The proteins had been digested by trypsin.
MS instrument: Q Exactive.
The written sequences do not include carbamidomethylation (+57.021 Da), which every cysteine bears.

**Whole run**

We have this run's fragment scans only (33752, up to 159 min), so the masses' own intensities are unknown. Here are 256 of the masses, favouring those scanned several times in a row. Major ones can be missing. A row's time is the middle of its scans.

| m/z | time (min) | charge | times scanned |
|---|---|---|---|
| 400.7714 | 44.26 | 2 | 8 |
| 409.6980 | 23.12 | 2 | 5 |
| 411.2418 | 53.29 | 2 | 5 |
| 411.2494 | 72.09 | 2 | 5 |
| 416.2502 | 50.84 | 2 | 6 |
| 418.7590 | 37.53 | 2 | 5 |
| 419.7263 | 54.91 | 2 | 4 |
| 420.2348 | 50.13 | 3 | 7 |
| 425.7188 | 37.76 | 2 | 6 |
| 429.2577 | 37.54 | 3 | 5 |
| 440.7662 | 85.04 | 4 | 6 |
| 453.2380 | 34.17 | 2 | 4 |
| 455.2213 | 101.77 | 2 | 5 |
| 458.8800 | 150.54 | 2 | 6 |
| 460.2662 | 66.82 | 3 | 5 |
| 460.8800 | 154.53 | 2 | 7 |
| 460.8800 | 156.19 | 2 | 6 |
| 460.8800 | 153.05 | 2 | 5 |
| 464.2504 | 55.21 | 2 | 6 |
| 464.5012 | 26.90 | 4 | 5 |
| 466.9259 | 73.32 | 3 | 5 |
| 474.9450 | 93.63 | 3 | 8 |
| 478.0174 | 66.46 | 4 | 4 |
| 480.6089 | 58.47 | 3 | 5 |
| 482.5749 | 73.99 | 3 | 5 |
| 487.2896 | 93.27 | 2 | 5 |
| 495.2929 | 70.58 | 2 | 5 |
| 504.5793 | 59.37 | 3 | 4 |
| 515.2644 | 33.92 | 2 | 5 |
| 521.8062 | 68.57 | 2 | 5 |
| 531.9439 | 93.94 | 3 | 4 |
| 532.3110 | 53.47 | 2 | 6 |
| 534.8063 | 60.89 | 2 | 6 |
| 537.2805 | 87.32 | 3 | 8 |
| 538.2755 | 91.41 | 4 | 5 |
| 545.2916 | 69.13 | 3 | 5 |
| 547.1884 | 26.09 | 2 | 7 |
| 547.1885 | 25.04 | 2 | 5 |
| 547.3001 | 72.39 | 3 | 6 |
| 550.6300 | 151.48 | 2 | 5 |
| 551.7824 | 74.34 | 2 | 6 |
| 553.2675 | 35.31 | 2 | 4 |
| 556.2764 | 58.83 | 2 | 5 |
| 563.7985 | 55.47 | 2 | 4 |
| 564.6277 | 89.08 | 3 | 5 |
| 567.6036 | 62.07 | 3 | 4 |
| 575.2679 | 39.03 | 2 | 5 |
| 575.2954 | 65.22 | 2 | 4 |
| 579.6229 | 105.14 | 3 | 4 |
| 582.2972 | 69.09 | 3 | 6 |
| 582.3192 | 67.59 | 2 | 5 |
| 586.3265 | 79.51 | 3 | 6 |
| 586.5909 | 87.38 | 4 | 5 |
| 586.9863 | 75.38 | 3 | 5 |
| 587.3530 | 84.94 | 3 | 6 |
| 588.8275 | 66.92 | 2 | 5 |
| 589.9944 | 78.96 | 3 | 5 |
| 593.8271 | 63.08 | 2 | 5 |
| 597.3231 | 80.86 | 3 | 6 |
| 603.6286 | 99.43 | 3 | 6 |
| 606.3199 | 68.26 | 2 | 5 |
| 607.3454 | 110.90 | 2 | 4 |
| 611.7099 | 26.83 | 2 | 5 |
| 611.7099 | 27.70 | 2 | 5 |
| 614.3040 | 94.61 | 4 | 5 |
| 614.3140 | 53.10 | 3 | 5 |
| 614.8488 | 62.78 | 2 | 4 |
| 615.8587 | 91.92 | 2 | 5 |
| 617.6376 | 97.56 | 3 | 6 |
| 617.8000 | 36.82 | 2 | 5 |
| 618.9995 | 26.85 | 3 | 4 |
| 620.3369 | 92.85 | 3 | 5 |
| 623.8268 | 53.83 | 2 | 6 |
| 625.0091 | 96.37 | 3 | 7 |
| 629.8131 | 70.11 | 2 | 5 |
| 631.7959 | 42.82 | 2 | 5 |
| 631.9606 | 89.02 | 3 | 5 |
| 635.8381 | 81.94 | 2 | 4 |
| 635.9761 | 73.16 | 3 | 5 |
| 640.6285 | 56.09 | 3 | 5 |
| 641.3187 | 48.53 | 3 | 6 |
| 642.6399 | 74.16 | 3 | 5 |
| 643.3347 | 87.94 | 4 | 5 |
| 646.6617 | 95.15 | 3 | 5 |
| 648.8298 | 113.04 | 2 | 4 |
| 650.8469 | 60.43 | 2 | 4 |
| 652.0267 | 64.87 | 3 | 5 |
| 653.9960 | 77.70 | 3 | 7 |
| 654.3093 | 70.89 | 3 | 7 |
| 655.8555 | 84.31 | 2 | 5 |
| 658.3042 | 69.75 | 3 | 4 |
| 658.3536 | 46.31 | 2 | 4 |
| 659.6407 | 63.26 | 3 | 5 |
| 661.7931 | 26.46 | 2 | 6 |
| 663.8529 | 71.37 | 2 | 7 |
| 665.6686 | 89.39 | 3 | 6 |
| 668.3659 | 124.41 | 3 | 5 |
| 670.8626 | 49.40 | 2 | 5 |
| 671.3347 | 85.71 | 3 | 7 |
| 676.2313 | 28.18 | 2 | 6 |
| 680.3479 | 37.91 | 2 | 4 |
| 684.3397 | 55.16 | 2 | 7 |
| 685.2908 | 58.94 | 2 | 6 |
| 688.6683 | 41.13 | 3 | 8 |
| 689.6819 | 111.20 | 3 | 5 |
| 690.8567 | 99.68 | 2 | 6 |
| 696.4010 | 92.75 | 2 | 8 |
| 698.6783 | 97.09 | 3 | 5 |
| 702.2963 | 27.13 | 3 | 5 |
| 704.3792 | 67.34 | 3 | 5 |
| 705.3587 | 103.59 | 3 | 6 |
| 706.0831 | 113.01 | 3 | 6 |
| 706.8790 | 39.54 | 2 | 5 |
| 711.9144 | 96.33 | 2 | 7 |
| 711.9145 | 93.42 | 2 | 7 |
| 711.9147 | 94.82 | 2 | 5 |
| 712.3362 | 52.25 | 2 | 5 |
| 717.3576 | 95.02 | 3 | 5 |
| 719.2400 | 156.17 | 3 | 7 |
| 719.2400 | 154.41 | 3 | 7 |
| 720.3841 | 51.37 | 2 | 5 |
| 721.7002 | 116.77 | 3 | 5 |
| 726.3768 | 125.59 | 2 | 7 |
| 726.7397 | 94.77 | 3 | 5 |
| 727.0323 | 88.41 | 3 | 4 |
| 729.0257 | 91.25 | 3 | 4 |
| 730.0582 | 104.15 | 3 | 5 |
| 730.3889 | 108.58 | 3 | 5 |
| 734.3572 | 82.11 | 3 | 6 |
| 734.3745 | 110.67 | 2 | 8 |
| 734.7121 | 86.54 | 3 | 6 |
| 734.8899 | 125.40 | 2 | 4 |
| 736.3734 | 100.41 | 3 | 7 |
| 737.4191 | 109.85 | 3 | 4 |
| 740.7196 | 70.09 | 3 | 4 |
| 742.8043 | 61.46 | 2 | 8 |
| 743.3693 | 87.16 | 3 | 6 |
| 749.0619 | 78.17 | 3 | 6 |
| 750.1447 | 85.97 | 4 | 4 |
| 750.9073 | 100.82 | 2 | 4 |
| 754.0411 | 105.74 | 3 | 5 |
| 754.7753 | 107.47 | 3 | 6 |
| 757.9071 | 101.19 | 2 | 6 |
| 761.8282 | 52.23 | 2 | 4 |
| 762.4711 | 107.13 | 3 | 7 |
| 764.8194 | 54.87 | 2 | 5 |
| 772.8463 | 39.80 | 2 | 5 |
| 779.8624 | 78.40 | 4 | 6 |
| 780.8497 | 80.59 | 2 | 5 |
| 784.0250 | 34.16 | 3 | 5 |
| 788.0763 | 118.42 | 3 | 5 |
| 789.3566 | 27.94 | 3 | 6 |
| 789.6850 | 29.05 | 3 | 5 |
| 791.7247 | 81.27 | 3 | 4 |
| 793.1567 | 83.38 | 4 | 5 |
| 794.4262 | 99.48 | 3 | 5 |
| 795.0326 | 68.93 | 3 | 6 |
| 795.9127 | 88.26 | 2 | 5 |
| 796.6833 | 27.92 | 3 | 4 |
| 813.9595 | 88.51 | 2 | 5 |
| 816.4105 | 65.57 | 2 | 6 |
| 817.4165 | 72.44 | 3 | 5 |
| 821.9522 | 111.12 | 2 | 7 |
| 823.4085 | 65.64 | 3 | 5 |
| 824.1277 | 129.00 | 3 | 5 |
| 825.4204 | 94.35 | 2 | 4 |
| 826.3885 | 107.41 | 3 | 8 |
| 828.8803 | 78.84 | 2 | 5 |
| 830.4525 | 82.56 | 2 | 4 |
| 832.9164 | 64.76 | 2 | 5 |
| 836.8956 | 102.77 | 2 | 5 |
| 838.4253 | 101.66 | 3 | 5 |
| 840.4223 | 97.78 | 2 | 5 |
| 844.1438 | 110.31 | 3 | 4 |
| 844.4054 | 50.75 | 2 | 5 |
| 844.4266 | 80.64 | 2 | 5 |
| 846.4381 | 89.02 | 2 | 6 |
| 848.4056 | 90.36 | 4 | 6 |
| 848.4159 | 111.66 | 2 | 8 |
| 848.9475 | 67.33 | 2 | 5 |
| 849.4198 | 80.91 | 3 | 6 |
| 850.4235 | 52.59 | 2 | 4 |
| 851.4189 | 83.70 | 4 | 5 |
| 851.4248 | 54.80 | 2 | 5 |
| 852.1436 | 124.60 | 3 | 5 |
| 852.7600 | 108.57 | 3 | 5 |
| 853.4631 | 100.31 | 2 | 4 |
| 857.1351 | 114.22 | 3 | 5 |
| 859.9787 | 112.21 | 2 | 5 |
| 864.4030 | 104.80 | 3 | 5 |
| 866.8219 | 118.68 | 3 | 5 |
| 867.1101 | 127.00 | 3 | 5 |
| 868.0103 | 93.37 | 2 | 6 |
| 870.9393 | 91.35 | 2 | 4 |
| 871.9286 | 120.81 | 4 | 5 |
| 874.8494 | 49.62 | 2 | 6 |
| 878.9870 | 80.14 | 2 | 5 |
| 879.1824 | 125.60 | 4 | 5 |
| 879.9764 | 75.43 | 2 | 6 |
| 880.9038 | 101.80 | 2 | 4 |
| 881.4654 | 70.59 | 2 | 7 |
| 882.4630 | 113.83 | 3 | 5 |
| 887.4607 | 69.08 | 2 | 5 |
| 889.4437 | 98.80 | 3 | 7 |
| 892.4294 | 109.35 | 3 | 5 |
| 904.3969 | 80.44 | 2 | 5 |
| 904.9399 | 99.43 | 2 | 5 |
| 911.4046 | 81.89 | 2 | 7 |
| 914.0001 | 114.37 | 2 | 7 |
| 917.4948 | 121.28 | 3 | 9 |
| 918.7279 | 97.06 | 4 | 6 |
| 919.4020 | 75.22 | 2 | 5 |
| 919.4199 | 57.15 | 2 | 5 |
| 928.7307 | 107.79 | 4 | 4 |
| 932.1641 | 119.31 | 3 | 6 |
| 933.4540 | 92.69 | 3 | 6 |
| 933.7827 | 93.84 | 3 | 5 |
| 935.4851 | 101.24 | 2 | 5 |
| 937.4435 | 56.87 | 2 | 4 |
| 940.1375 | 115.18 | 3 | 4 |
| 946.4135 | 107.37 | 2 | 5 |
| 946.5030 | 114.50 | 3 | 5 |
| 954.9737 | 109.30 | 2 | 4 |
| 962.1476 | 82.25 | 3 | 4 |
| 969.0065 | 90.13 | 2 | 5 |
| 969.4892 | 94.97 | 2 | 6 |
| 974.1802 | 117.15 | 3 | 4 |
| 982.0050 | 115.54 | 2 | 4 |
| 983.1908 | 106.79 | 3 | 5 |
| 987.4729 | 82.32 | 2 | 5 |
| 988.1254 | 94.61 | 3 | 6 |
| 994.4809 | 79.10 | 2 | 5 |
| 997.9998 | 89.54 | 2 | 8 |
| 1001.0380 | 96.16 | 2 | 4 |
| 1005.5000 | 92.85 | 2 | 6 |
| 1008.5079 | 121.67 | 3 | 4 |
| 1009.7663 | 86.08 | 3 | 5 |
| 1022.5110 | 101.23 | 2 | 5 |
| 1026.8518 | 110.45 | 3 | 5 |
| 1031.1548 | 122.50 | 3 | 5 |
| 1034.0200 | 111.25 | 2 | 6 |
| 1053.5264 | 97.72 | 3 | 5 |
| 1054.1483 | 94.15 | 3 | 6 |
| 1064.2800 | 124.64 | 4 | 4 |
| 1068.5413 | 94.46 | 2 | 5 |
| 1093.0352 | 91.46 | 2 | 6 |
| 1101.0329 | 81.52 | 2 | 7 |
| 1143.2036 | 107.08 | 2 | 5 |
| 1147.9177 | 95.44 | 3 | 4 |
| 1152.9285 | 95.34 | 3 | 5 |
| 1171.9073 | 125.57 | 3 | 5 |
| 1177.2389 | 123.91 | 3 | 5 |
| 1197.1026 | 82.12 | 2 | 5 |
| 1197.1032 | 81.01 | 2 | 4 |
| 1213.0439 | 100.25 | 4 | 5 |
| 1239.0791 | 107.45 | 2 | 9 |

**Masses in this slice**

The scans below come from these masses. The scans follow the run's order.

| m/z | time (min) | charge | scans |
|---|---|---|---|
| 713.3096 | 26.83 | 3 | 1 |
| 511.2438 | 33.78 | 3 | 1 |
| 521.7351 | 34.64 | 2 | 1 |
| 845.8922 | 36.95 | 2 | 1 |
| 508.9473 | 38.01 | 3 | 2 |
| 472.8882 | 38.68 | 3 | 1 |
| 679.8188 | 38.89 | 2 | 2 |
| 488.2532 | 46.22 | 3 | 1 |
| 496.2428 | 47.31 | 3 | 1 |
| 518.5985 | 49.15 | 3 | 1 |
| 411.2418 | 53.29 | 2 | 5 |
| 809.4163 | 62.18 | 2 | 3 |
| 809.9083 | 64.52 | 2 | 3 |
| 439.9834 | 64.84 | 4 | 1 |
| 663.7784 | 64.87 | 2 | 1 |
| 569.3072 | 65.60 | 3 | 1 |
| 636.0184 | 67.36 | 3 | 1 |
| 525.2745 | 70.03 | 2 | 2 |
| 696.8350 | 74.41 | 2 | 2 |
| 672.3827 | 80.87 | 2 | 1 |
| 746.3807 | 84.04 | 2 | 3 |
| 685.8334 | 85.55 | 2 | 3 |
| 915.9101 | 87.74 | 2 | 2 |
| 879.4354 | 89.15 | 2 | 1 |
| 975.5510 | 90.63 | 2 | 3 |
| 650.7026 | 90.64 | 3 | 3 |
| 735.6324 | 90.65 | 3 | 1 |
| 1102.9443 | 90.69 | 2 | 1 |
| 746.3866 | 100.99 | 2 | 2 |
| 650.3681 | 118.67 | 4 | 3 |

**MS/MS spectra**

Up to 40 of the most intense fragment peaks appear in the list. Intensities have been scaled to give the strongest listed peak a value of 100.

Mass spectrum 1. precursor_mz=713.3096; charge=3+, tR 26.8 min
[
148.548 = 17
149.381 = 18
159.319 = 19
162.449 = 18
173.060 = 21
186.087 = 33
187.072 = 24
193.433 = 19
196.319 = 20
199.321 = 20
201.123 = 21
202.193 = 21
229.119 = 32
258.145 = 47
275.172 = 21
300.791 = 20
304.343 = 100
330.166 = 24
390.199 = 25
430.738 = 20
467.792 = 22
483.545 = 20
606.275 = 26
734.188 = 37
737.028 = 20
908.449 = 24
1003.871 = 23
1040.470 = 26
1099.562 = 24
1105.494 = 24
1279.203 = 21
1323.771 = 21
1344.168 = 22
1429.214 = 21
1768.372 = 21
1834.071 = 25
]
Top candidate: LDTSGEGDSTTGGQQQDADQK
Confidence: 0.60
Not ruled out: none in contention
Ion assignments: 201.123 is a2; 229.119 is b2; 258.145 is y2-NH3; 275.172 is y2; 330.166 is b3; 390.199 is y3

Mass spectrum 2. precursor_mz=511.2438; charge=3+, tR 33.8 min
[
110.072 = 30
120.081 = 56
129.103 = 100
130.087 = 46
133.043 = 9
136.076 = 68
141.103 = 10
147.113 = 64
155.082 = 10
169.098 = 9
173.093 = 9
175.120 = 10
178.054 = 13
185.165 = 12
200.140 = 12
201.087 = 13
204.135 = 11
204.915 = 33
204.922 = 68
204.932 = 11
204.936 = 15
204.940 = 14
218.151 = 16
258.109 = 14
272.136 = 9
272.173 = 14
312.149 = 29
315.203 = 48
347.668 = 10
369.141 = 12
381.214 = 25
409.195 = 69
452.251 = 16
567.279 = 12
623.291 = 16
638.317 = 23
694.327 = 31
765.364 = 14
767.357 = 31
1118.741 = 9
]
Top candidate: DRHVDAAEADAYAK
Confidence: 0.99
Not ruled out: none in contention
Ion assignments: 110.072 is immonium H; 129.103 is y1-H2O; 130.087 is y1-NH3; 136.076 is immonium Y; 147.113 is y1; 173.093 is AE-CO internal; 200.140 is y2-H2O; 201.087 is AE internal; 218.151 is y2; 258.109 is DAA internal; 272.136 is b2; 312.149 is b5^2; 347.668 is b6^2; 381.214 is y3; 409.195 is b3; 452.251 is y4; 567.279 is y5; 623.291 is b5; 638.317 is y6; 694.327 is b6; 765.364 is b7; 767.357 is y7

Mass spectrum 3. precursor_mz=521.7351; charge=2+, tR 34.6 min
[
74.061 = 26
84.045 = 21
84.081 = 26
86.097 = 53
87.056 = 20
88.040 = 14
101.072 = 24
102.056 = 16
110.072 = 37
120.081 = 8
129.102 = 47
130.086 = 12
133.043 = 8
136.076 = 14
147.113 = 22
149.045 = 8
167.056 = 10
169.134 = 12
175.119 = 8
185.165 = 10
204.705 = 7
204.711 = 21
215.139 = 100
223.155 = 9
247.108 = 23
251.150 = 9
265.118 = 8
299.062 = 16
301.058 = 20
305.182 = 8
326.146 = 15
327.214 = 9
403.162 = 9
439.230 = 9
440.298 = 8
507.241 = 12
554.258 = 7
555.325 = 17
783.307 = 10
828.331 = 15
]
Top candidate: TSHIDCNPV
Confidence: 0.95
Not ruled out: none in contention
Ion assignments: 74.061 is a1; 86.097 is immonium L/I; 87.056 is immonium N; 88.040 is immonium D; 110.072 is immonium H; 133.043 is immonium C(cam); 215.139 is y2; 326.146 is b3; 439.230 is b4; 554.258 is b5; 828.331 is b7

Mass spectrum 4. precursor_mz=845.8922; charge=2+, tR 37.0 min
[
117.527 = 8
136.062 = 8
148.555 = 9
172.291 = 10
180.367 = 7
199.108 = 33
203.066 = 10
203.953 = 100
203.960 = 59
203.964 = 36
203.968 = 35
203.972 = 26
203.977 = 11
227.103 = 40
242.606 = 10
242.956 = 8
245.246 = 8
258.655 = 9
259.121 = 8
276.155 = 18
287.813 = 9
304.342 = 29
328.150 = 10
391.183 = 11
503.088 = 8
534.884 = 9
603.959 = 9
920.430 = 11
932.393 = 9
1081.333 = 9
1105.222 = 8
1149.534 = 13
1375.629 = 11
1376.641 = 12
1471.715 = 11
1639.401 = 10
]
Top candidate: DSLPETQSNQTVDEK
Confidence: 0.90
Not ruled out: none in contention
Ion assignments: 203.066 is b2; 276.155 is y2; 391.183 is y3; 920.430 is y8; 1149.534 is y10; 1375.629 is y12; 1376.641 is y12+i

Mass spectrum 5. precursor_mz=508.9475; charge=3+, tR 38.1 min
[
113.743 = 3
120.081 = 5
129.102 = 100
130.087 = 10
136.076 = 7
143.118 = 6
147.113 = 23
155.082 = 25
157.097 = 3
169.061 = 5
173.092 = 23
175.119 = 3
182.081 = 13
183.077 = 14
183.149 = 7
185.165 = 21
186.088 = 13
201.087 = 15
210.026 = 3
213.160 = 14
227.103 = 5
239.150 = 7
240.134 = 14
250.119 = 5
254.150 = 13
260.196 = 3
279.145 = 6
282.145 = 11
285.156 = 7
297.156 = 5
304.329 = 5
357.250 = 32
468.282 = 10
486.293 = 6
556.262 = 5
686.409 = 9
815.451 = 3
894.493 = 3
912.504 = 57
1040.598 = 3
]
Top candidate: EAVGQKPETVEPIK
Confidence: 0.99
Not ruled out: none in contention
Ion assignments: 129.102 is y1-H2O; 130.087 is y1-NH3; 147.113 is y1; 157.097 is VG internal; 173.092 is a2; 183.077 is b2-H2O; 186.088 is GQ internal; 201.087 is b2; 227.103 is PE internal; 260.196 is y2; 282.145 is b3-H2O; 285.156 is VGQ internal; 357.250 is y3; 468.282 is y4-H2O; 486.293 is y4; 556.262 is PETVE internal; 686.409 is y6; 815.451 is y7; 894.493 is y8-H2O; 912.504 is y8; 1040.598 is y9

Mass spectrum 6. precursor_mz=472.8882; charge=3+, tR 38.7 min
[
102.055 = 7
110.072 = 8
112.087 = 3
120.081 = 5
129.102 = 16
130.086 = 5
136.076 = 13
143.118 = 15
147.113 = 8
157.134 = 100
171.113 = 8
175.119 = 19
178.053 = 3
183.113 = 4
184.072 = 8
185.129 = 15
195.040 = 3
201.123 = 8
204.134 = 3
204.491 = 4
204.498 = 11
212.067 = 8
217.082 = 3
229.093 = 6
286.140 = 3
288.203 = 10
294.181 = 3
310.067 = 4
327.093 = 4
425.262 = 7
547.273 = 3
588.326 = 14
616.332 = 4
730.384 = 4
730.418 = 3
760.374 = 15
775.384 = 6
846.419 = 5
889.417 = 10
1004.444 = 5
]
Top candidate: AINNDEGDYHIR
Confidence: 0.99
Not ruled out: none in contention
Ion assignments: 102.055 is immonium E; 110.072 is immonium H; 112.087 is immonium R-NH3; 136.076 is immonium Y; 157.134 is a2; 175.119 is y1; 185.129 is b2; 229.093 is NN internal; 288.203 is y2; 425.262 is y3; 588.326 is y4; 760.374 is y6; 889.417 is y7; 1004.444 is y8

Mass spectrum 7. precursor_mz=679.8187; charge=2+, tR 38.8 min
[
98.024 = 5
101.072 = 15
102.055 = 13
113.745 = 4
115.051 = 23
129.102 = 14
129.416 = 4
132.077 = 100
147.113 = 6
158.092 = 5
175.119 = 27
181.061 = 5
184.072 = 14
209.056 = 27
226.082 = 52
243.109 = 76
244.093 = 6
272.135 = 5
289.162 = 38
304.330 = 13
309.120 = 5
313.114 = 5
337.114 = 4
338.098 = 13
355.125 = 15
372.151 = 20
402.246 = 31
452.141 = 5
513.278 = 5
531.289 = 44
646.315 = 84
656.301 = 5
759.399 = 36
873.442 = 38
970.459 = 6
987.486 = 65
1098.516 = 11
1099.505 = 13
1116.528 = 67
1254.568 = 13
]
Top candidate: NQENNLDEINR
Confidence: 0.99
Not ruled out: none in contention
Ion assignments: 101.072 is immonium Q; 102.055 is immonium E; 158.092 is y1-NH3; 175.119 is y1; 226.082 is b2-NH3; 243.109 is b2; 244.093 is EN internal; 272.135 is y2-NH3; 289.162 is y2; 355.125 is b3-NH3; 372.151 is b3; 402.246 is y3; 513.278 is y4-H2O; 531.289 is y4; 646.315 is y5; 759.399 is y6; 873.442 is y7; 970.459 is y8-NH3; 987.486 is y8; 1098.516 is y9-H2O; 1099.505 is y9-NH3; 1116.528 is y9

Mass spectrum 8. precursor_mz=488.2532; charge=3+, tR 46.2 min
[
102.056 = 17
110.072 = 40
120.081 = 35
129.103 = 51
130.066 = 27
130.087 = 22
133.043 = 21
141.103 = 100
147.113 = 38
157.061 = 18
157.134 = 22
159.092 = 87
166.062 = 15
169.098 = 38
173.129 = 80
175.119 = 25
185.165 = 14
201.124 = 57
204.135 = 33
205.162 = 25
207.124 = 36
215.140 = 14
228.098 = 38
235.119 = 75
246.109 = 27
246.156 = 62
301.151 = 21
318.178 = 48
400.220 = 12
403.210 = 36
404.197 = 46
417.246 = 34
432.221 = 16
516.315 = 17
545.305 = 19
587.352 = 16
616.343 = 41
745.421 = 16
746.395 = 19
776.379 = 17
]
Top candidate: PAPHWEGTAVVNGK
Confidence: 0.99
Not ruled out: none in contention
Ion assignments: 102.056 is immonium E; 110.072 is immonium H; 129.103 is y1-H2O; 130.087 is y1-NH3; 141.103 is a2; 147.113 is y1; 159.092 is immonium W; 169.098 is b2; 204.135 is y2; 207.124 is PH-CO internal; 235.119 is PH internal; 301.151 is y3-NH3; 318.178 is y3; 400.220 is y4-NH3; 403.210 is b4; 417.246 is y4; 432.221 is y12^3; 516.315 is y5; 587.352 is y6; 745.421 is y8

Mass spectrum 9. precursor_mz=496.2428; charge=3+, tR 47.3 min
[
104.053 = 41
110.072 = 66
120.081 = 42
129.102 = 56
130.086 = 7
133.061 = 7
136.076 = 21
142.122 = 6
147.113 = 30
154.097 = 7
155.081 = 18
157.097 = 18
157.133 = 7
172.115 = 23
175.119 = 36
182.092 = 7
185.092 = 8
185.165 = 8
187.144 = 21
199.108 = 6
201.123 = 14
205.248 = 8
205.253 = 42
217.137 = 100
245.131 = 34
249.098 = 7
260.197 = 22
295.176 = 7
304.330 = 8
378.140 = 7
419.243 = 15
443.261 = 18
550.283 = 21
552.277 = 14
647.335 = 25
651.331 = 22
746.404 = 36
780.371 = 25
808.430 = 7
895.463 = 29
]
Top candidate: QAIQEHETMLMR
Confidence: 0.90
Not ruled out: none in contention
Ion assignments: 104.053 is immonium M; 110.072 is immonium H; 175.119 is y1; 182.092 is b2-H2O; 295.176 is b3-H2O; 419.243 is y3; 550.283 is y4; 552.277 is b5-H2O; 651.331 is y5; 780.371 is y6

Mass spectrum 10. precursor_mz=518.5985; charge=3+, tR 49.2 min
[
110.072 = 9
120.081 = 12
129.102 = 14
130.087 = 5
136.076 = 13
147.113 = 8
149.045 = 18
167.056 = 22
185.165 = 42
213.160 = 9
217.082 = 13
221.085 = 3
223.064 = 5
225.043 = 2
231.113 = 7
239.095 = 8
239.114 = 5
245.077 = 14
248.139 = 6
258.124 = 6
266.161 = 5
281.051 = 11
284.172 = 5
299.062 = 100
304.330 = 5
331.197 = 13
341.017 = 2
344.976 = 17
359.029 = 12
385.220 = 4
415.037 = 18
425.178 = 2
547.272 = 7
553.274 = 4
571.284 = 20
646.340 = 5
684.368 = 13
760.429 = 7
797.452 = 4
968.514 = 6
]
Top candidate: LVDEEGNLIGETHK
Confidence: 0.99
Not ruled out: none in contention
Ion assignments: 110.072 is immonium H; 129.102 is y1-H2O; 130.087 is y1-NH3; 147.113 is y1; 185.165 is a2; 213.160 is b2; 266.161 is y2-H2O; 284.172 is y2; 385.220 is y3; 425.178 is GETH internal; 553.274 is y5-H2O; 571.284 is y5; 684.368 is y6; 797.452 is y7; 968.514 is y9

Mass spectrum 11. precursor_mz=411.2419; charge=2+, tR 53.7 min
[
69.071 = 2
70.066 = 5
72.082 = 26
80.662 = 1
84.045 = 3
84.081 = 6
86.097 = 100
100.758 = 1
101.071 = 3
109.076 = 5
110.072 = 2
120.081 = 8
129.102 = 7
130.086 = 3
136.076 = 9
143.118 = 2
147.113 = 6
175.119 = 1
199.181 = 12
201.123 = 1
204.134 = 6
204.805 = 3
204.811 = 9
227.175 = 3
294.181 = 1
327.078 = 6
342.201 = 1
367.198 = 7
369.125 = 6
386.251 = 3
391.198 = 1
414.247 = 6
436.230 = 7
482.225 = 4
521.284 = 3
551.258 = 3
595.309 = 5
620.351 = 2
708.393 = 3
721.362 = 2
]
Top candidate: ILLDYGK
Confidence: 0.98
Not ruled out: none in contention
Ion assignments: 84.081 is immonium K-NH3; 86.097 is immonium L/I; 129.102 is y1-H2O; 130.086 is y1-NH3; 136.076 is immonium Y; 147.113 is y1; 199.181 is a2; 204.134 is y2; 227.175 is b2; 342.201 is LLD internal; 367.198 is y3; 482.225 is y4; 595.309 is y5; 708.393 is y6

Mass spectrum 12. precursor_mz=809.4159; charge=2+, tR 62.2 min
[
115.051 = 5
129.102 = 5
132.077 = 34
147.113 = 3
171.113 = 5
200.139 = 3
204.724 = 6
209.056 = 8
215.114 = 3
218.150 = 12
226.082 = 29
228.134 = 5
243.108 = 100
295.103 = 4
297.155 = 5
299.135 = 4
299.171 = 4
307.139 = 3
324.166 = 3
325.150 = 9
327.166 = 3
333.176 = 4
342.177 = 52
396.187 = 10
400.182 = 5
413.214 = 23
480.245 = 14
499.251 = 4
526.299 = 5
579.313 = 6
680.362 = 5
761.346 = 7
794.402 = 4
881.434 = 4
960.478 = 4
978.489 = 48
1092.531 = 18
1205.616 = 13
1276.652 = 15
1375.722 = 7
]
Top candidate: NQVALNPSNTVFDAK
Confidence: 0.99
Not ruled out: none in contention
Ion assignments: 129.102 is y1-H2O; 147.113 is y1; 171.113 is VA internal; 200.139 is y2-H2O; 215.114 is a2; 218.150 is y2; 226.082 is b2-NH3; 228.134 is QV internal; 243.108 is b2; 299.135 is NPS internal; 299.171 is QVA internal; 324.166 is b3-H2O; 325.150 is b3-NH3; 333.176 is y3; 342.177 is b3; 396.187 is b4-NH3; 400.182 is PSNT internal; 413.214 is b4; 480.245 is y4; 499.251 is PSNTV internal; 526.299 is b5; 579.313 is y5; 680.362 is y6; 794.402 is y7; 881.434 is y8; 960.478 is y9-H2O; 978.489 is y9; 1092.531 is y10; 1205.616 is y11; 1276.652 is y12; 1375.722 is y13

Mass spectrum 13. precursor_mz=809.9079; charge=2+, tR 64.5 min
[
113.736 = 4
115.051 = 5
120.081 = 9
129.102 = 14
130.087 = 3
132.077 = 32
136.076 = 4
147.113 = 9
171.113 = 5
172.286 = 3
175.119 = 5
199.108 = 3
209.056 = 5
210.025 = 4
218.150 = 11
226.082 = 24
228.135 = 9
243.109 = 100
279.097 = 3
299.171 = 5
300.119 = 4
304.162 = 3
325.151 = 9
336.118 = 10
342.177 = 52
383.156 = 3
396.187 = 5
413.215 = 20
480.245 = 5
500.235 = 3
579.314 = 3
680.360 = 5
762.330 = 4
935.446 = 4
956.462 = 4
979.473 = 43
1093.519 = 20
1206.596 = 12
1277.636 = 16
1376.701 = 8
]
Relative to scan 12, the neutral mass is about 0.98 Da heavier. Recurring here: that scan's b2, b3, b4, y1, y2, y4, y5 and y6. Shifted by that mass: that scan's y9 to 979.473, y10 to 1093.519, y11 to 1206.596, y12 to 1277.636, y13 to 1376.701.
Top candidate: NQVALNPSN[Deamidated]TVFDAK
Confidence: 0.95
Not ruled out: none in contention
Ion assignments: 120.081 is immonium F; 129.102 is y1-H2O; 130.087 is y1-NH3; 147.113 is y1; 171.113 is VA internal; 218.150 is y2; 226.082 is b2-NH3; 228.135 is QV internal; 243.109 is b2; 299.171 is QVA internal; 300.119 is PSN[Deamidated] internal; 325.151 is b3-NH3; 342.177 is b3; 396.187 is b4-NH3; 413.215 is b4; 480.245 is y4; 500.235 is PSN[Deamidated]TV internal; 579.314 is y5; 680.360 is y6; 979.473 is y9; 1093.519 is y10; 1206.596 is y11; 1277.636 is y12; 1376.701 is y13

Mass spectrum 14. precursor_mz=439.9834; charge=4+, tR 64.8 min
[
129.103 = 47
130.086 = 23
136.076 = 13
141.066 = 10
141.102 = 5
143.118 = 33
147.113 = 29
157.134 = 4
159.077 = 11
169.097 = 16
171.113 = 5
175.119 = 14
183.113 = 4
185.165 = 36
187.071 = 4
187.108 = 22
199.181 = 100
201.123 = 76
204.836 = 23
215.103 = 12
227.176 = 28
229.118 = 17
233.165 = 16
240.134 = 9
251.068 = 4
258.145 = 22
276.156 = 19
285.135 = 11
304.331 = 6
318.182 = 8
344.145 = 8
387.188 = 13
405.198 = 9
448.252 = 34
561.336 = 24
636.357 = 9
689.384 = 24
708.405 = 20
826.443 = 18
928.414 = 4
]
Top candidate: LLVDIDDFHGKVEEK
Confidence: 0.90
Not ruled out: none in contention
Ion assignments: 129.103 is y1-H2O; 130.086 is y1-NH3; 147.113 is y1; 199.181 is a2; 227.176 is b2; 258.145 is y2-H2O; 276.156 is y2; 344.145 is DID internal; 387.188 is y3-H2O; 405.198 is y3; 689.384 is y6; 826.443 is y7

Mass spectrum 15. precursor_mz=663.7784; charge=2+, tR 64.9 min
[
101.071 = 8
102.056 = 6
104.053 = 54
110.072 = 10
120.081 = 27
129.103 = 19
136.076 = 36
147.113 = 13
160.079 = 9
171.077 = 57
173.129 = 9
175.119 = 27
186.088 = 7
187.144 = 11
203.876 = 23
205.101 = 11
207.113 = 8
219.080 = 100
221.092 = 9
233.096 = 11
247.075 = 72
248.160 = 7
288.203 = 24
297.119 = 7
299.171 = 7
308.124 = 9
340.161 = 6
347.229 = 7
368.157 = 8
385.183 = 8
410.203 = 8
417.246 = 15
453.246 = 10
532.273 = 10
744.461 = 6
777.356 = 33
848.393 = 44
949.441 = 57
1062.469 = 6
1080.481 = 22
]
Top candidate: DMMTANMDELR
Confidence: 0.99
Not ruled out: none in contention
Ion assignments: 102.056 is immonium E; 104.053 is immonium M; 175.119 is y1; 186.088 is AN internal; 205.101 is MT-CO internal; 219.080 is a2; 233.096 is MT internal; 247.075 is b2; 288.203 is y2; 417.246 is y3; 532.273 is y4; 777.356 is y6; 848.393 is y7; 949.441 is y8; 1062.469 is y9-H2O; 1080.481 is y9

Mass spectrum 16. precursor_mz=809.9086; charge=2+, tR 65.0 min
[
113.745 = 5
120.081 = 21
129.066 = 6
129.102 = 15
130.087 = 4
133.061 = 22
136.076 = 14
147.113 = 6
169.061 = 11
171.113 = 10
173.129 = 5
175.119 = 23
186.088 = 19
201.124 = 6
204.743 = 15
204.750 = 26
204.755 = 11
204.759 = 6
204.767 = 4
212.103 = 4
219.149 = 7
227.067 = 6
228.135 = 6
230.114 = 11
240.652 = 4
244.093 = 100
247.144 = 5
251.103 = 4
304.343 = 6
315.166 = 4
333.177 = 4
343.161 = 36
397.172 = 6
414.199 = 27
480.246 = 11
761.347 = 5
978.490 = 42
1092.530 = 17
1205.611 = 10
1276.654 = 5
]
Relative to scan 12, the neutral mass is about 0.99 Da heavier. Shared peaks include scan 12's y1, y3, y4, y9, y10, y11 and y12. Shifted by that mass: scan 12's b2 to 244.093, b3 to 343.161, b4 to 414.199.
Top candidate: NQ[Deamidated]VALNPSNTVFDAK
Confidence: 0.55
Not ruled out: N[Deamidated]QVALNPSNTVFDAK, 0.45
The fragments leave the site open.
Ion assignments for the first candidate: 120.081 is immonium F; 129.102 is y1-H2O; 130.087 is y1-NH3; 147.113 is y1; 171.113 is VA internal; 201.124 is y2-NH3; 212.103 is NP internal; 219.149 is VF-CO internal; 227.067 is b2-NH3; 228.135 is LN internal; 244.093 is b2; 247.144 is VF internal; 315.166 is a3; 333.177 is y3; 343.161 is b3; 397.172 is b4-NH3; 414.199 is b4; 480.246 is y4; 978.490 is y9; 1092.530 is y10; 1205.611 is y11; 1276.654 is y12

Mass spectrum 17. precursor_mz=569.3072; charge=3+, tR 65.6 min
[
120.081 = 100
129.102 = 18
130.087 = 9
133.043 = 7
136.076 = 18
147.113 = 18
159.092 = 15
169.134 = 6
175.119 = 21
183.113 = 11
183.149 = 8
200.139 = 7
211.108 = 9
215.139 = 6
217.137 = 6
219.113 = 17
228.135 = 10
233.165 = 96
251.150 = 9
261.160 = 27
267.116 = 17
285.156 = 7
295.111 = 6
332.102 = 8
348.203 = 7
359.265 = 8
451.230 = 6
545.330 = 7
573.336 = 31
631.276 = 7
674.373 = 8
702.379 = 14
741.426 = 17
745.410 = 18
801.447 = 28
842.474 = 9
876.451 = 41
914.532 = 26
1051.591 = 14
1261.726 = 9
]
Top candidate: INGCPLHLVEPSTLR
Confidence: 0.99
Not ruled out: none in contention
Ion assignments: 133.043 is immonium C(cam); 175.119 is y1; 200.139 is a2; 211.108 is b2-NH3; 228.135 is b2; 285.156 is b3; 332.102 is NGC internal; 348.203 is PLH internal; 573.336 is y5; 702.379 is y6; 801.447 is y7; 914.532 is y8; 1051.591 is y9; 1261.726 is y11

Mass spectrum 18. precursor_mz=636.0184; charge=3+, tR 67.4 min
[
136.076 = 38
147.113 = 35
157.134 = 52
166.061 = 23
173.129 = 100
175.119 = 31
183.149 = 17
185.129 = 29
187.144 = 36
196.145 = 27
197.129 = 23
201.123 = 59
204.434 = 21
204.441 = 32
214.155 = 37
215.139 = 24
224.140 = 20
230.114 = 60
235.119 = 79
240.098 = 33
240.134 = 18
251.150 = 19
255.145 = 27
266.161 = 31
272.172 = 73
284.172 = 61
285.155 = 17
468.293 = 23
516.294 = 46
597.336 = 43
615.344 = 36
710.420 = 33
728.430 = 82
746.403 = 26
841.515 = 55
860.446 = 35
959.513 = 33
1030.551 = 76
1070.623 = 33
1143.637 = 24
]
Top candidate: LAQQGVTLEQQIEAIHK
Confidence: 0.90
Not ruled out: none in contention
Ion assignments: 147.113 is y1; 157.134 is a2; 185.129 is b2; 266.161 is y2-H2O; 284.172 is y2; 468.293 is y4; 597.336 is b6; 710.420 is y6

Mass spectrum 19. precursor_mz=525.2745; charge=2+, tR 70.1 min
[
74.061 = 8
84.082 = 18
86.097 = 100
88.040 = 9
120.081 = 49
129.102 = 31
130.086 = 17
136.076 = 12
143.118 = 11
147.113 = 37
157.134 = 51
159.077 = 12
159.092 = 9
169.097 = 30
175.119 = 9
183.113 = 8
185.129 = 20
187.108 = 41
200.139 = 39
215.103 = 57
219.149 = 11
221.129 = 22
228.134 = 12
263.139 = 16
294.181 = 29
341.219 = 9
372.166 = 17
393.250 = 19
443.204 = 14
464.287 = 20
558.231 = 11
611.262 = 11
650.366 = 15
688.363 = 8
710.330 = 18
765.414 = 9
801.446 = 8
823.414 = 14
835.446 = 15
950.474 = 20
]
Top candidate: VDANWAVFK
Confidence: 0.99
Not ruled out: none in contention
Ion assignments: 84.082 is immonium K-NH3; 88.040 is immonium D; 120.081 is immonium F; 129.102 is y1-H2O; 130.086 is y1-NH3; 147.113 is y1; 159.092 is immonium W; 187.108 is a2; 215.103 is b2; 294.181 is y2; 372.166 is ANW internal; 393.250 is y3; 443.204 is ANWA internal; 464.287 is y4; 650.366 is y5; 835.446 is y7; 950.474 is y8

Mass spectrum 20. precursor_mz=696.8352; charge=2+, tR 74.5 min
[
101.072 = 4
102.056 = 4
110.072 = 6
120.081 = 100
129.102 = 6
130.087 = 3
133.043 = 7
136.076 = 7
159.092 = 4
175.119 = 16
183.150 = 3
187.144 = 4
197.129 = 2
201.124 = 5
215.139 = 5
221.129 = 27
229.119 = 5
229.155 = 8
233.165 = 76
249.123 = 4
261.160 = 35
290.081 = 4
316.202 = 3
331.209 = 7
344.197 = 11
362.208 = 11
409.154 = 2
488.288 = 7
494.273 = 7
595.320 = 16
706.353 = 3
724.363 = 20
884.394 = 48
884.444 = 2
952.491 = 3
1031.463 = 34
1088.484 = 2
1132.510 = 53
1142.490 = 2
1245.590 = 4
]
Top candidate: FLTFCETYGVR
Confidence: 0.99
Not ruled out: none in contention
Ion assignments: 102.056 is immonium E; 120.081 is immonium F; 133.043 is immonium C(cam); 136.076 is immonium Y; 175.119 is y1; 187.144 is LT-CO internal; 197.129 is LT-H2O internal; 215.139 is LT internal; 221.129 is TF-CO internal; 233.165 is a2; 249.123 is TF internal; 261.160 is b2; 290.081 is CE internal; 331.209 is y3; 344.197 is b3-H2O; 362.208 is b3; 409.154 is TFC internal; 494.273 is y4; 595.320 is y5; 706.353 is y6-H2O; 724.363 is y6; 884.394 is y7; 1031.463 is y8; 1132.510 is y9; 1245.590 is y10

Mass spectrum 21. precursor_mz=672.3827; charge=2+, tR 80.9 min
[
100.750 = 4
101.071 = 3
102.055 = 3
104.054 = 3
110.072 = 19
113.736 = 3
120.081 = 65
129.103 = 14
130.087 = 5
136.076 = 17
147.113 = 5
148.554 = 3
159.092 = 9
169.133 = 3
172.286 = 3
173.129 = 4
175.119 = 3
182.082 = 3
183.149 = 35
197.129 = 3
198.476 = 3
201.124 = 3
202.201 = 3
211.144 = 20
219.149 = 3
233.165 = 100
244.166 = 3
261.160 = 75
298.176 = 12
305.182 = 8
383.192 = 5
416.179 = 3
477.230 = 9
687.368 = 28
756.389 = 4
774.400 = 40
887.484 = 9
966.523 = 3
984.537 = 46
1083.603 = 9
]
Top candidate: FIVPISPLGDASK
Confidence: 0.99
Not ruled out: none in contention
Ion assignments: 120.081 is immonium F; 129.103 is y1-H2O; 130.087 is y1-NH3; 147.113 is y1; 169.133 is VP-CO internal; 173.129 is IS-CO internal; 183.149 is PI-CO internal; 197.129 is VP internal; 201.124 is IS internal; 211.144 is PI internal; 233.165 is a2; 261.160 is b2; 298.176 is PIS internal; 305.182 is y3; 383.192 is PLGD internal; 477.230 is y5; 687.368 is y7; 756.389 is y8-H2O; 774.400 is y8; 887.484 is y9; 966.523 is y10-H2O; 984.537 is y10; 1083.603 is y11

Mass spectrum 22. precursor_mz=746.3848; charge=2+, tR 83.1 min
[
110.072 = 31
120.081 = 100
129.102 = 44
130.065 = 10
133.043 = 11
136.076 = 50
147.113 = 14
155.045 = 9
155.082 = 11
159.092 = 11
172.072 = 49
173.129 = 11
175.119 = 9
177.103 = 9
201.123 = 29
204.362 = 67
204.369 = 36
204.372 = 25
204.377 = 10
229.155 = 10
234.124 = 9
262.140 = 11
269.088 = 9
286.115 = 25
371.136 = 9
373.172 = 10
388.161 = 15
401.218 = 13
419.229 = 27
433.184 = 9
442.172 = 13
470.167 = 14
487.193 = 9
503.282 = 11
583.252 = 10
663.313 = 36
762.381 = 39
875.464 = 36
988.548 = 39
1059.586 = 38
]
Top candidate: GNNFALLVCLQDK
Confidence: 0.99
Not ruled out: none in contention
Ion assignments: 120.081 is immonium F; 129.102 is y1-H2O; 133.043 is immonium C(cam); 147.113 is y1; 155.045 is b2-NH3; 172.072 is b2; 262.140 is y2; 269.088 is b3-NH3; 286.115 is b3; 373.172 is y3-NH3; 433.184 is b4; 487.193 is b5-NH3; 503.282 is y4; 663.313 is y5; 762.381 is y6; 875.464 is y7; 988.548 is y8; 1059.586 is y9

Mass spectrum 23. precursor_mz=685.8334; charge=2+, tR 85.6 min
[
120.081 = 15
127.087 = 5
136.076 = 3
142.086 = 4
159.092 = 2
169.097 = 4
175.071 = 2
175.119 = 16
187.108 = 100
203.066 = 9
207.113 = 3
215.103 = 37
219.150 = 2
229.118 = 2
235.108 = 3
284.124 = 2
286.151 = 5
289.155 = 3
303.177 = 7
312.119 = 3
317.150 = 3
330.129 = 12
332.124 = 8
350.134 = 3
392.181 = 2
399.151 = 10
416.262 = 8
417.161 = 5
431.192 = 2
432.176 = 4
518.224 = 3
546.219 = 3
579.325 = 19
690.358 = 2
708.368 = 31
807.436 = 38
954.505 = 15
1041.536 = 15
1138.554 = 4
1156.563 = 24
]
Top candidate: DVDSFVEYLQR
Confidence: 0.99
Not ruled out: none in contention
Ion assignments: 120.081 is immonium F; 136.076 is immonium Y; 175.071 is DS-CO internal; 175.119 is y1; 187.108 is a2; 203.066 is DS internal; 207.113 is SF-CO internal; 215.103 is b2; 229.118 is VE internal; 235.108 is SF internal; 286.151 is y2-NH3; 303.177 is y2; 312.119 is b3-H2O; 330.129 is b3; 332.124 is DSF-H2O internal; 350.134 is DSF internal; 392.181 is VEY internal; 399.151 is b4-H2O; 416.262 is y3; 417.161 is b4; 546.219 is b5-H2O; 579.325 is y4; 690.358 is y5-H2O; 708.368 is y5; 807.436 is y6; 954.505 is y7; 1041.536 is y8; 1138.554 is y9-H2O; 1156.563 is y9

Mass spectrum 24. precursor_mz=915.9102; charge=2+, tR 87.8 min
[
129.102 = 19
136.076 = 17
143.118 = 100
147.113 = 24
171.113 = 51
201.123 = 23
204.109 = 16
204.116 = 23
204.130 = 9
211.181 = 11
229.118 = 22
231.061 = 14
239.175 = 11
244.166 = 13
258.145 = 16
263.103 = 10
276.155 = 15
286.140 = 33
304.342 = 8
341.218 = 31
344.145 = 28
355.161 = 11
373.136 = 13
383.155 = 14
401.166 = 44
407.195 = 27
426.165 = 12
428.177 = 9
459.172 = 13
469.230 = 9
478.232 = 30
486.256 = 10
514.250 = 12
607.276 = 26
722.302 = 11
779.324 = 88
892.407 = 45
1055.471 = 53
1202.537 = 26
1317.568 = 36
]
Top candidate: GIDDLDFYIGDEAMEK
Confidence: 0.99
Not ruled out: none in contention
Ion assignments: 129.102 is y1-H2O; 136.076 is immonium Y; 143.118 is a2; 147.113 is y1; 171.113 is b2; 201.123 is ID-CO internal; 229.118 is ID internal; 231.061 is DD internal; 258.145 is a3; 263.103 is DF internal; 276.155 is y2; 286.140 is b3; 344.145 is IDD internal; 373.136 is GDEA internal; 383.155 is b4-H2O; 401.166 is b4; 407.195 is y3; 426.165 is DFY internal; 459.172 is DDLD internal; 478.232 is y4; 486.256 is a5; 514.250 is b5; 607.276 is y5; 722.302 is y6; 779.324 is y7; 892.407 is y8; 1055.471 is y9; 1202.537 is y10; 1317.568 is y11

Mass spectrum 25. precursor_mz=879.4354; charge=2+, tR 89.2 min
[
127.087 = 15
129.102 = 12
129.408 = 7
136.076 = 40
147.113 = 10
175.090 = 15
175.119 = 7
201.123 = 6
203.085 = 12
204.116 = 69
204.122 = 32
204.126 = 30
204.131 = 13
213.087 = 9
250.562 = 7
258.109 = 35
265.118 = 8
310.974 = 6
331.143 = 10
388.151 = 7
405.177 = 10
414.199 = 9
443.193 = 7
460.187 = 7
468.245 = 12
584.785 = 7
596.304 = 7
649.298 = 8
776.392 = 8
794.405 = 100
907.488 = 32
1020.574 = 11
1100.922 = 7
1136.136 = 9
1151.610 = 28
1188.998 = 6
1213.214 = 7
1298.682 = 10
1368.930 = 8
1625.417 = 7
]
Top candidate: AMQEFMLLPTGASSFK
Confidence: 0.99
Not ruled out: none in contention
Ion assignments: 129.102 is y1-H2O; 147.113 is y1; 175.090 is a2; 203.085 is b2; 258.109 is QE internal; 331.143 is b3; 405.177 is QEF internal; 414.199 is PTGAS internal; 460.187 is b4; 468.245 is y4; 596.304 is y6; 776.392 is y8-H2O; 794.405 is y8; 907.488 is y9; 1020.574 is y10; 1151.610 is y11; 1298.682 is y12

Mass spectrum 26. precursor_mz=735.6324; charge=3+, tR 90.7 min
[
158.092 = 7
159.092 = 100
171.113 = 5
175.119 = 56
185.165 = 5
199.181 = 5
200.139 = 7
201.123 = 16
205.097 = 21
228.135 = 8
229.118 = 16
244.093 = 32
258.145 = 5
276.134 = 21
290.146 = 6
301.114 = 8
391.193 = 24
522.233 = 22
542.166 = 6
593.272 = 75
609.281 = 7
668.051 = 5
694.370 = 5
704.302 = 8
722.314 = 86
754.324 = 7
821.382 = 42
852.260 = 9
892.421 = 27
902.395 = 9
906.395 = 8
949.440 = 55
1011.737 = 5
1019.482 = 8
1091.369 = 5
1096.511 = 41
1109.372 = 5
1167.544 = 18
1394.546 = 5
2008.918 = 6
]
Top candidate: DQGSCGSCWAFGAVEAMTDR
Confidence: 0.99
Not ruled out: none in contention
Ion assignments: 158.092 is y1-NH3; 159.092 is immonium W; 171.113 is AV internal; 175.119 is y1; 201.123 is VE-CO internal; 205.097 is FG internal; 228.135 is GAV internal; 229.118 is VE internal; 244.093 is b2; 276.134 is AFG internal; 290.146 is y2; 301.114 is b3; 391.193 is y3; 522.233 is y4; 593.272 is y5; 704.302 is y6-H2O; 722.314 is y6; 821.382 is y7; 852.260 is b8; 892.421 is y8; 949.440 is y9; 1091.369 is b10-H2O; 1096.511 is y10; 1109.372 is b10; 1167.544 is y11

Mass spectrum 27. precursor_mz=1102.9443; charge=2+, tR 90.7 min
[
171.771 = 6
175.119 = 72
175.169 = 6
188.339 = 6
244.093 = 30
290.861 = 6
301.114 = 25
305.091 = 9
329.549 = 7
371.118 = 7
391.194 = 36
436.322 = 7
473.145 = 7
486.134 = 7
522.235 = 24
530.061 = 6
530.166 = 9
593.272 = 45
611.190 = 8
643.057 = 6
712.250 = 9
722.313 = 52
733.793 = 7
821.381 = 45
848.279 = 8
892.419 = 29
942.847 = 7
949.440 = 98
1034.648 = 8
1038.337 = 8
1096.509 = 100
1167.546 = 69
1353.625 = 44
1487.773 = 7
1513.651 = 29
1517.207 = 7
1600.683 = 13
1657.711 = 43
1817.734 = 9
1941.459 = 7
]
The same neutral mass as scan 26, in a different charge state and at about the same time. The peaks in common include scan 26's y4, y5, y6, y7, y8, y9, y10 and y11.
Top candidate: DQGSCGSCWAFGAVEAMTDR
Confidence: 0.99
Not ruled out: none in contention
Ion assignments: 175.119 is y1; 244.093 is b2; 301.114 is b3; 305.091 is GSC internal; 371.118 is b4-NH3; 391.194 is y3; 522.235 is y4; 530.166 is b5-H2O; 593.272 is y5; 722.313 is y6; 821.381 is y7; 892.419 is y8; 949.440 is y9; 1038.337 is b9; 1096.509 is y10; 1167.546 is y11; 1353.625 is y12; 1513.651 is y13; 1600.683 is y14; 1657.711 is y15; 1817.734 is y16

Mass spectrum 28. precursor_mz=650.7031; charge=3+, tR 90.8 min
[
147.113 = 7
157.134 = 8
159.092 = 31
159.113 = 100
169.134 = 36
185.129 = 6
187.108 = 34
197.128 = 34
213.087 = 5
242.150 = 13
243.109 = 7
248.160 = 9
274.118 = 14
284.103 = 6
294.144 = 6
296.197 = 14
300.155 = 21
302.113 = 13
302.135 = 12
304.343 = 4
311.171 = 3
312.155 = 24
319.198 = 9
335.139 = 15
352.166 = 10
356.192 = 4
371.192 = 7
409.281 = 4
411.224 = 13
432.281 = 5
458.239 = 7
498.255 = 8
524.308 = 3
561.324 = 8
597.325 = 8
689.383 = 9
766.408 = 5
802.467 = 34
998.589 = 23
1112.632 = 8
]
Top candidate: SVDPVVLQNPVLQEIATK
Confidence: 0.99
Not ruled out: none in contention
Ion assignments: 147.113 is y1; 157.134 is IA-CO internal; 159.113 is a2; 169.134 is PV-CO internal; 185.129 is IA internal; 187.108 is b2; 197.128 is PV internal; 213.087 is DP internal; 242.150 is LQ internal; 243.109 is QN internal; 248.160 is y2; 296.197 is PVV internal; 302.135 is b3; 311.171 is NPV internal; 312.155 is VDP internal; 319.198 is y3; 356.192 is LQN internal; 371.192 is LQE internal; 409.281 is PVVL internal; 411.224 is VDPV internal; 432.281 is y4; 498.255 is b5; 561.324 is y5; 597.325 is b6; 689.383 is y6; 802.467 is y7; 998.589 is y9; 1112.632 is y10

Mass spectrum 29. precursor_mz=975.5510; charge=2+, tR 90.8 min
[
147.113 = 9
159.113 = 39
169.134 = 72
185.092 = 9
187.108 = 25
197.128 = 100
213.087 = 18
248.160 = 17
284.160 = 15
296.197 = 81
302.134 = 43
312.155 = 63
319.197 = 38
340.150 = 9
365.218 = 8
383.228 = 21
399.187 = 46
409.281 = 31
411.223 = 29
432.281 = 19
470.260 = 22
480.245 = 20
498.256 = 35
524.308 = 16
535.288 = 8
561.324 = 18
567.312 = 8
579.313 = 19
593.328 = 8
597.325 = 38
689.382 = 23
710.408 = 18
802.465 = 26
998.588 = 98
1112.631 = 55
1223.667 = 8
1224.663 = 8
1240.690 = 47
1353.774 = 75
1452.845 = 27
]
Same neutral mass as scan 28, at another charge and at about the same time. Shared peaks include scan 28's y2, y3, y4, y5, y6, y7, y9 and y10.
Top candidate: SVDPVVLQNPVLQEIATK
Confidence: 0.99
Not ruled out: none in contention
Ion assignments: 147.113 is y1; 159.113 is a2; 169.134 is PV-CO internal; 185.092 is DP-CO internal; 187.108 is b2; 197.128 is PV internal; 213.087 is DP internal; 248.160 is y2; 296.197 is PVV internal; 302.134 is b3; 312.155 is VDP internal; 319.197 is y3; 399.187 is b4; 409.281 is PVVL internal; 411.223 is VDPV internal; 432.281 is y4; 470.260 is a5; 480.245 is b5-H2O; 498.256 is b5; 561.324 is y5; 567.312 is PVLQE internal; 579.313 is b6-H2O; 597.325 is b6; 689.382 is y6; 710.408 is b7; 802.465 is y7; 998.588 is y9; 1112.631 is y10; 1223.667 is y11-NH3; 1224.663 is y11-NH3+i; 1240.690 is y11; 1353.774 is y12; 1452.845 is y13

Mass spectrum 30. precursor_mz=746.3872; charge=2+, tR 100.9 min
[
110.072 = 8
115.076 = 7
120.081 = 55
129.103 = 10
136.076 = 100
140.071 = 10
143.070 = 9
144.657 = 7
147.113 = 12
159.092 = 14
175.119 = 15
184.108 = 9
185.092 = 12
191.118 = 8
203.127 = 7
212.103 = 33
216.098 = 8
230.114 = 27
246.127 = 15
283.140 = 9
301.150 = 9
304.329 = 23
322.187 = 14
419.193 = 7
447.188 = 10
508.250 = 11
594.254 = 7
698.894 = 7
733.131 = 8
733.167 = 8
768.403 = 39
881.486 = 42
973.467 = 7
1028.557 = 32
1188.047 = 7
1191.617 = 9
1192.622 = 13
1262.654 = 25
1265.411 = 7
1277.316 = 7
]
Top candidate: QTAYFIFLGEFR
Confidence: 0.99
Not ruled out: none in contention
Ion assignments: 120.081 is immonium F; 136.076 is immonium Y; 175.119 is y1; 212.103 is b2-H2O; 230.114 is b2; 283.140 is b3-H2O; 301.150 is b3; 322.187 is y2; 447.188 is b4-NH3; 508.250 is y4; 594.254 is b5-NH3; 768.403 is y6; 881.486 is y7; 1028.557 is y8; 1191.617 is y9; 1192.622 is y9+i; 1262.654 is y10

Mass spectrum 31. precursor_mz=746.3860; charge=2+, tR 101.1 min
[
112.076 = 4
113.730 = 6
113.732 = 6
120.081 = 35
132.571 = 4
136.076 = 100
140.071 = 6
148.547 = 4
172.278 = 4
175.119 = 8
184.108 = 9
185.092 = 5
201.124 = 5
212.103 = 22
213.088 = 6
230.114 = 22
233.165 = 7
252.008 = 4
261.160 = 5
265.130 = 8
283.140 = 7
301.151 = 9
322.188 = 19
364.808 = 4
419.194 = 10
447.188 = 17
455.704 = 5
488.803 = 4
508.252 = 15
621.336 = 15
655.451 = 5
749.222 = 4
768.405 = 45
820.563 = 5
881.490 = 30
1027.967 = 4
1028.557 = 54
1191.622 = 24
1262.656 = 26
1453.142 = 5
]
The same precursor as scan 30 and at about the same time. The peaks in common include that scan's y1, y2, y4, y6, y7, y8, y9 and y10.
Top candidate: QTAYFIFLGEFR
Confidence: 0.99
Not ruled out: none in contention
Ion assignments: 120.081 is immonium F; 136.076 is immonium Y; 175.119 is y1; 212.103 is b2-H2O; 213.088 is b2-NH3; 230.114 is b2; 233.165 is FI-CO internal; 261.160 is FI internal; 283.140 is b3-H2O; 301.151 is b3; 322.188 is y2; 447.188 is b4-NH3; 508.252 is y4; 621.336 is y5; 768.405 is y6; 881.490 is y7; 1028.557 is y8; 1191.622 is y9; 1262.656 is y10

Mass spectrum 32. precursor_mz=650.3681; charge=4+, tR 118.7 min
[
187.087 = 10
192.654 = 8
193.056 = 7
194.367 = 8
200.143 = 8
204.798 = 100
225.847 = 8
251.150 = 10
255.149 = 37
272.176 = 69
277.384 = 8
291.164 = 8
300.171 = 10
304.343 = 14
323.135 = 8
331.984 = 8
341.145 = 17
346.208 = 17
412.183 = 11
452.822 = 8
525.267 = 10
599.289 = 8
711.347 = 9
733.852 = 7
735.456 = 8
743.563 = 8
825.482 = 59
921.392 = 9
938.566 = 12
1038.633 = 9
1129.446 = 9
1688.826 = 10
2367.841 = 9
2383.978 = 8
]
Top candidate: WLPAGDALLQMITIHLPSPVVAQK
Confidence: 0.60
Not ruled out: none in contention
Ion assignments: 272.176 is a2; 300.171 is b2; 341.145 is PAGD internal; 346.208 is y3; 412.183 is PAGDA internal; 525.267 is PAGDAL internal; 711.347 is b7; 825.482 is y8; 938.566 is y9

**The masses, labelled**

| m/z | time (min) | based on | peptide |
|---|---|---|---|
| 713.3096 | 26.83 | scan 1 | LDTSGEGDSTTGGQQQDADQK (uncertain) |
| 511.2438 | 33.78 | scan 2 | DRHVDAAEADAYAK |
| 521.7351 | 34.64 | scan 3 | TSHIDCNPV |
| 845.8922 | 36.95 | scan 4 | DSLPETQSNQTVDEK |
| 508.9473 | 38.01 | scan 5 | EAVGQKPETVEPIK |
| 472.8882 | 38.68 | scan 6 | AINNDEGDYHIR |
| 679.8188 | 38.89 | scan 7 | NQENNLDEINR |
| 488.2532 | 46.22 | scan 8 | PAPHWEGTAVVNGK |
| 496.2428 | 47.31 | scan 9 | QAIQEHETMLMR |
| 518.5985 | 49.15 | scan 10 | LVDEEGNLIGETHK |
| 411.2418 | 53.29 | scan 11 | ILLDYGK |
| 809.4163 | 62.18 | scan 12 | NQVALNPSNTVFDAK |
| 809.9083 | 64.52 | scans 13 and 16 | NQVALNPSN[Deamidated]TVFDAK |
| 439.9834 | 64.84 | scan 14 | LLVDIDDFHGKVEEK |
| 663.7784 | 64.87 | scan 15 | DMMTANMDELR |
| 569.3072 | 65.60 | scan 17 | INGCPLHLVEPSTLR |
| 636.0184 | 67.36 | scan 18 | LAQQGVTLEQQIEAIHK |
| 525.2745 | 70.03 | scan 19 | VDANWAVFK |
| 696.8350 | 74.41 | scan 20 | FLTFCETYGVR |
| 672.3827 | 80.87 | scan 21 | FIVPISPLGDASK |
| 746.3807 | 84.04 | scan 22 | GNNFALLVCLQDK |
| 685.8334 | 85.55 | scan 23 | DVDSFVEYLQR |
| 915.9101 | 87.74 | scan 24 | GIDDLDFYIGDEAMEK |
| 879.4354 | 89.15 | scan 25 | AMQEFMLLPTGASSFK |
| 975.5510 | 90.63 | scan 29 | SVDPVVLQNPVLQEIATK |
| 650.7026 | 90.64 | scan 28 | SVDPVVLQNPVLQEIATK |
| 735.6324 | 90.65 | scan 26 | DQGSCGSCWAFGAVEAMTDR |
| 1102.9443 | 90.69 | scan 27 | DQGSCGSCWAFGAVEAMTDR |
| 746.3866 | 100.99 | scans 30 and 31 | QTAYFIFLGEFR |
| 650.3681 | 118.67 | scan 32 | WLPAGDALLQMITIHLPSPVVAQK (uncertain) |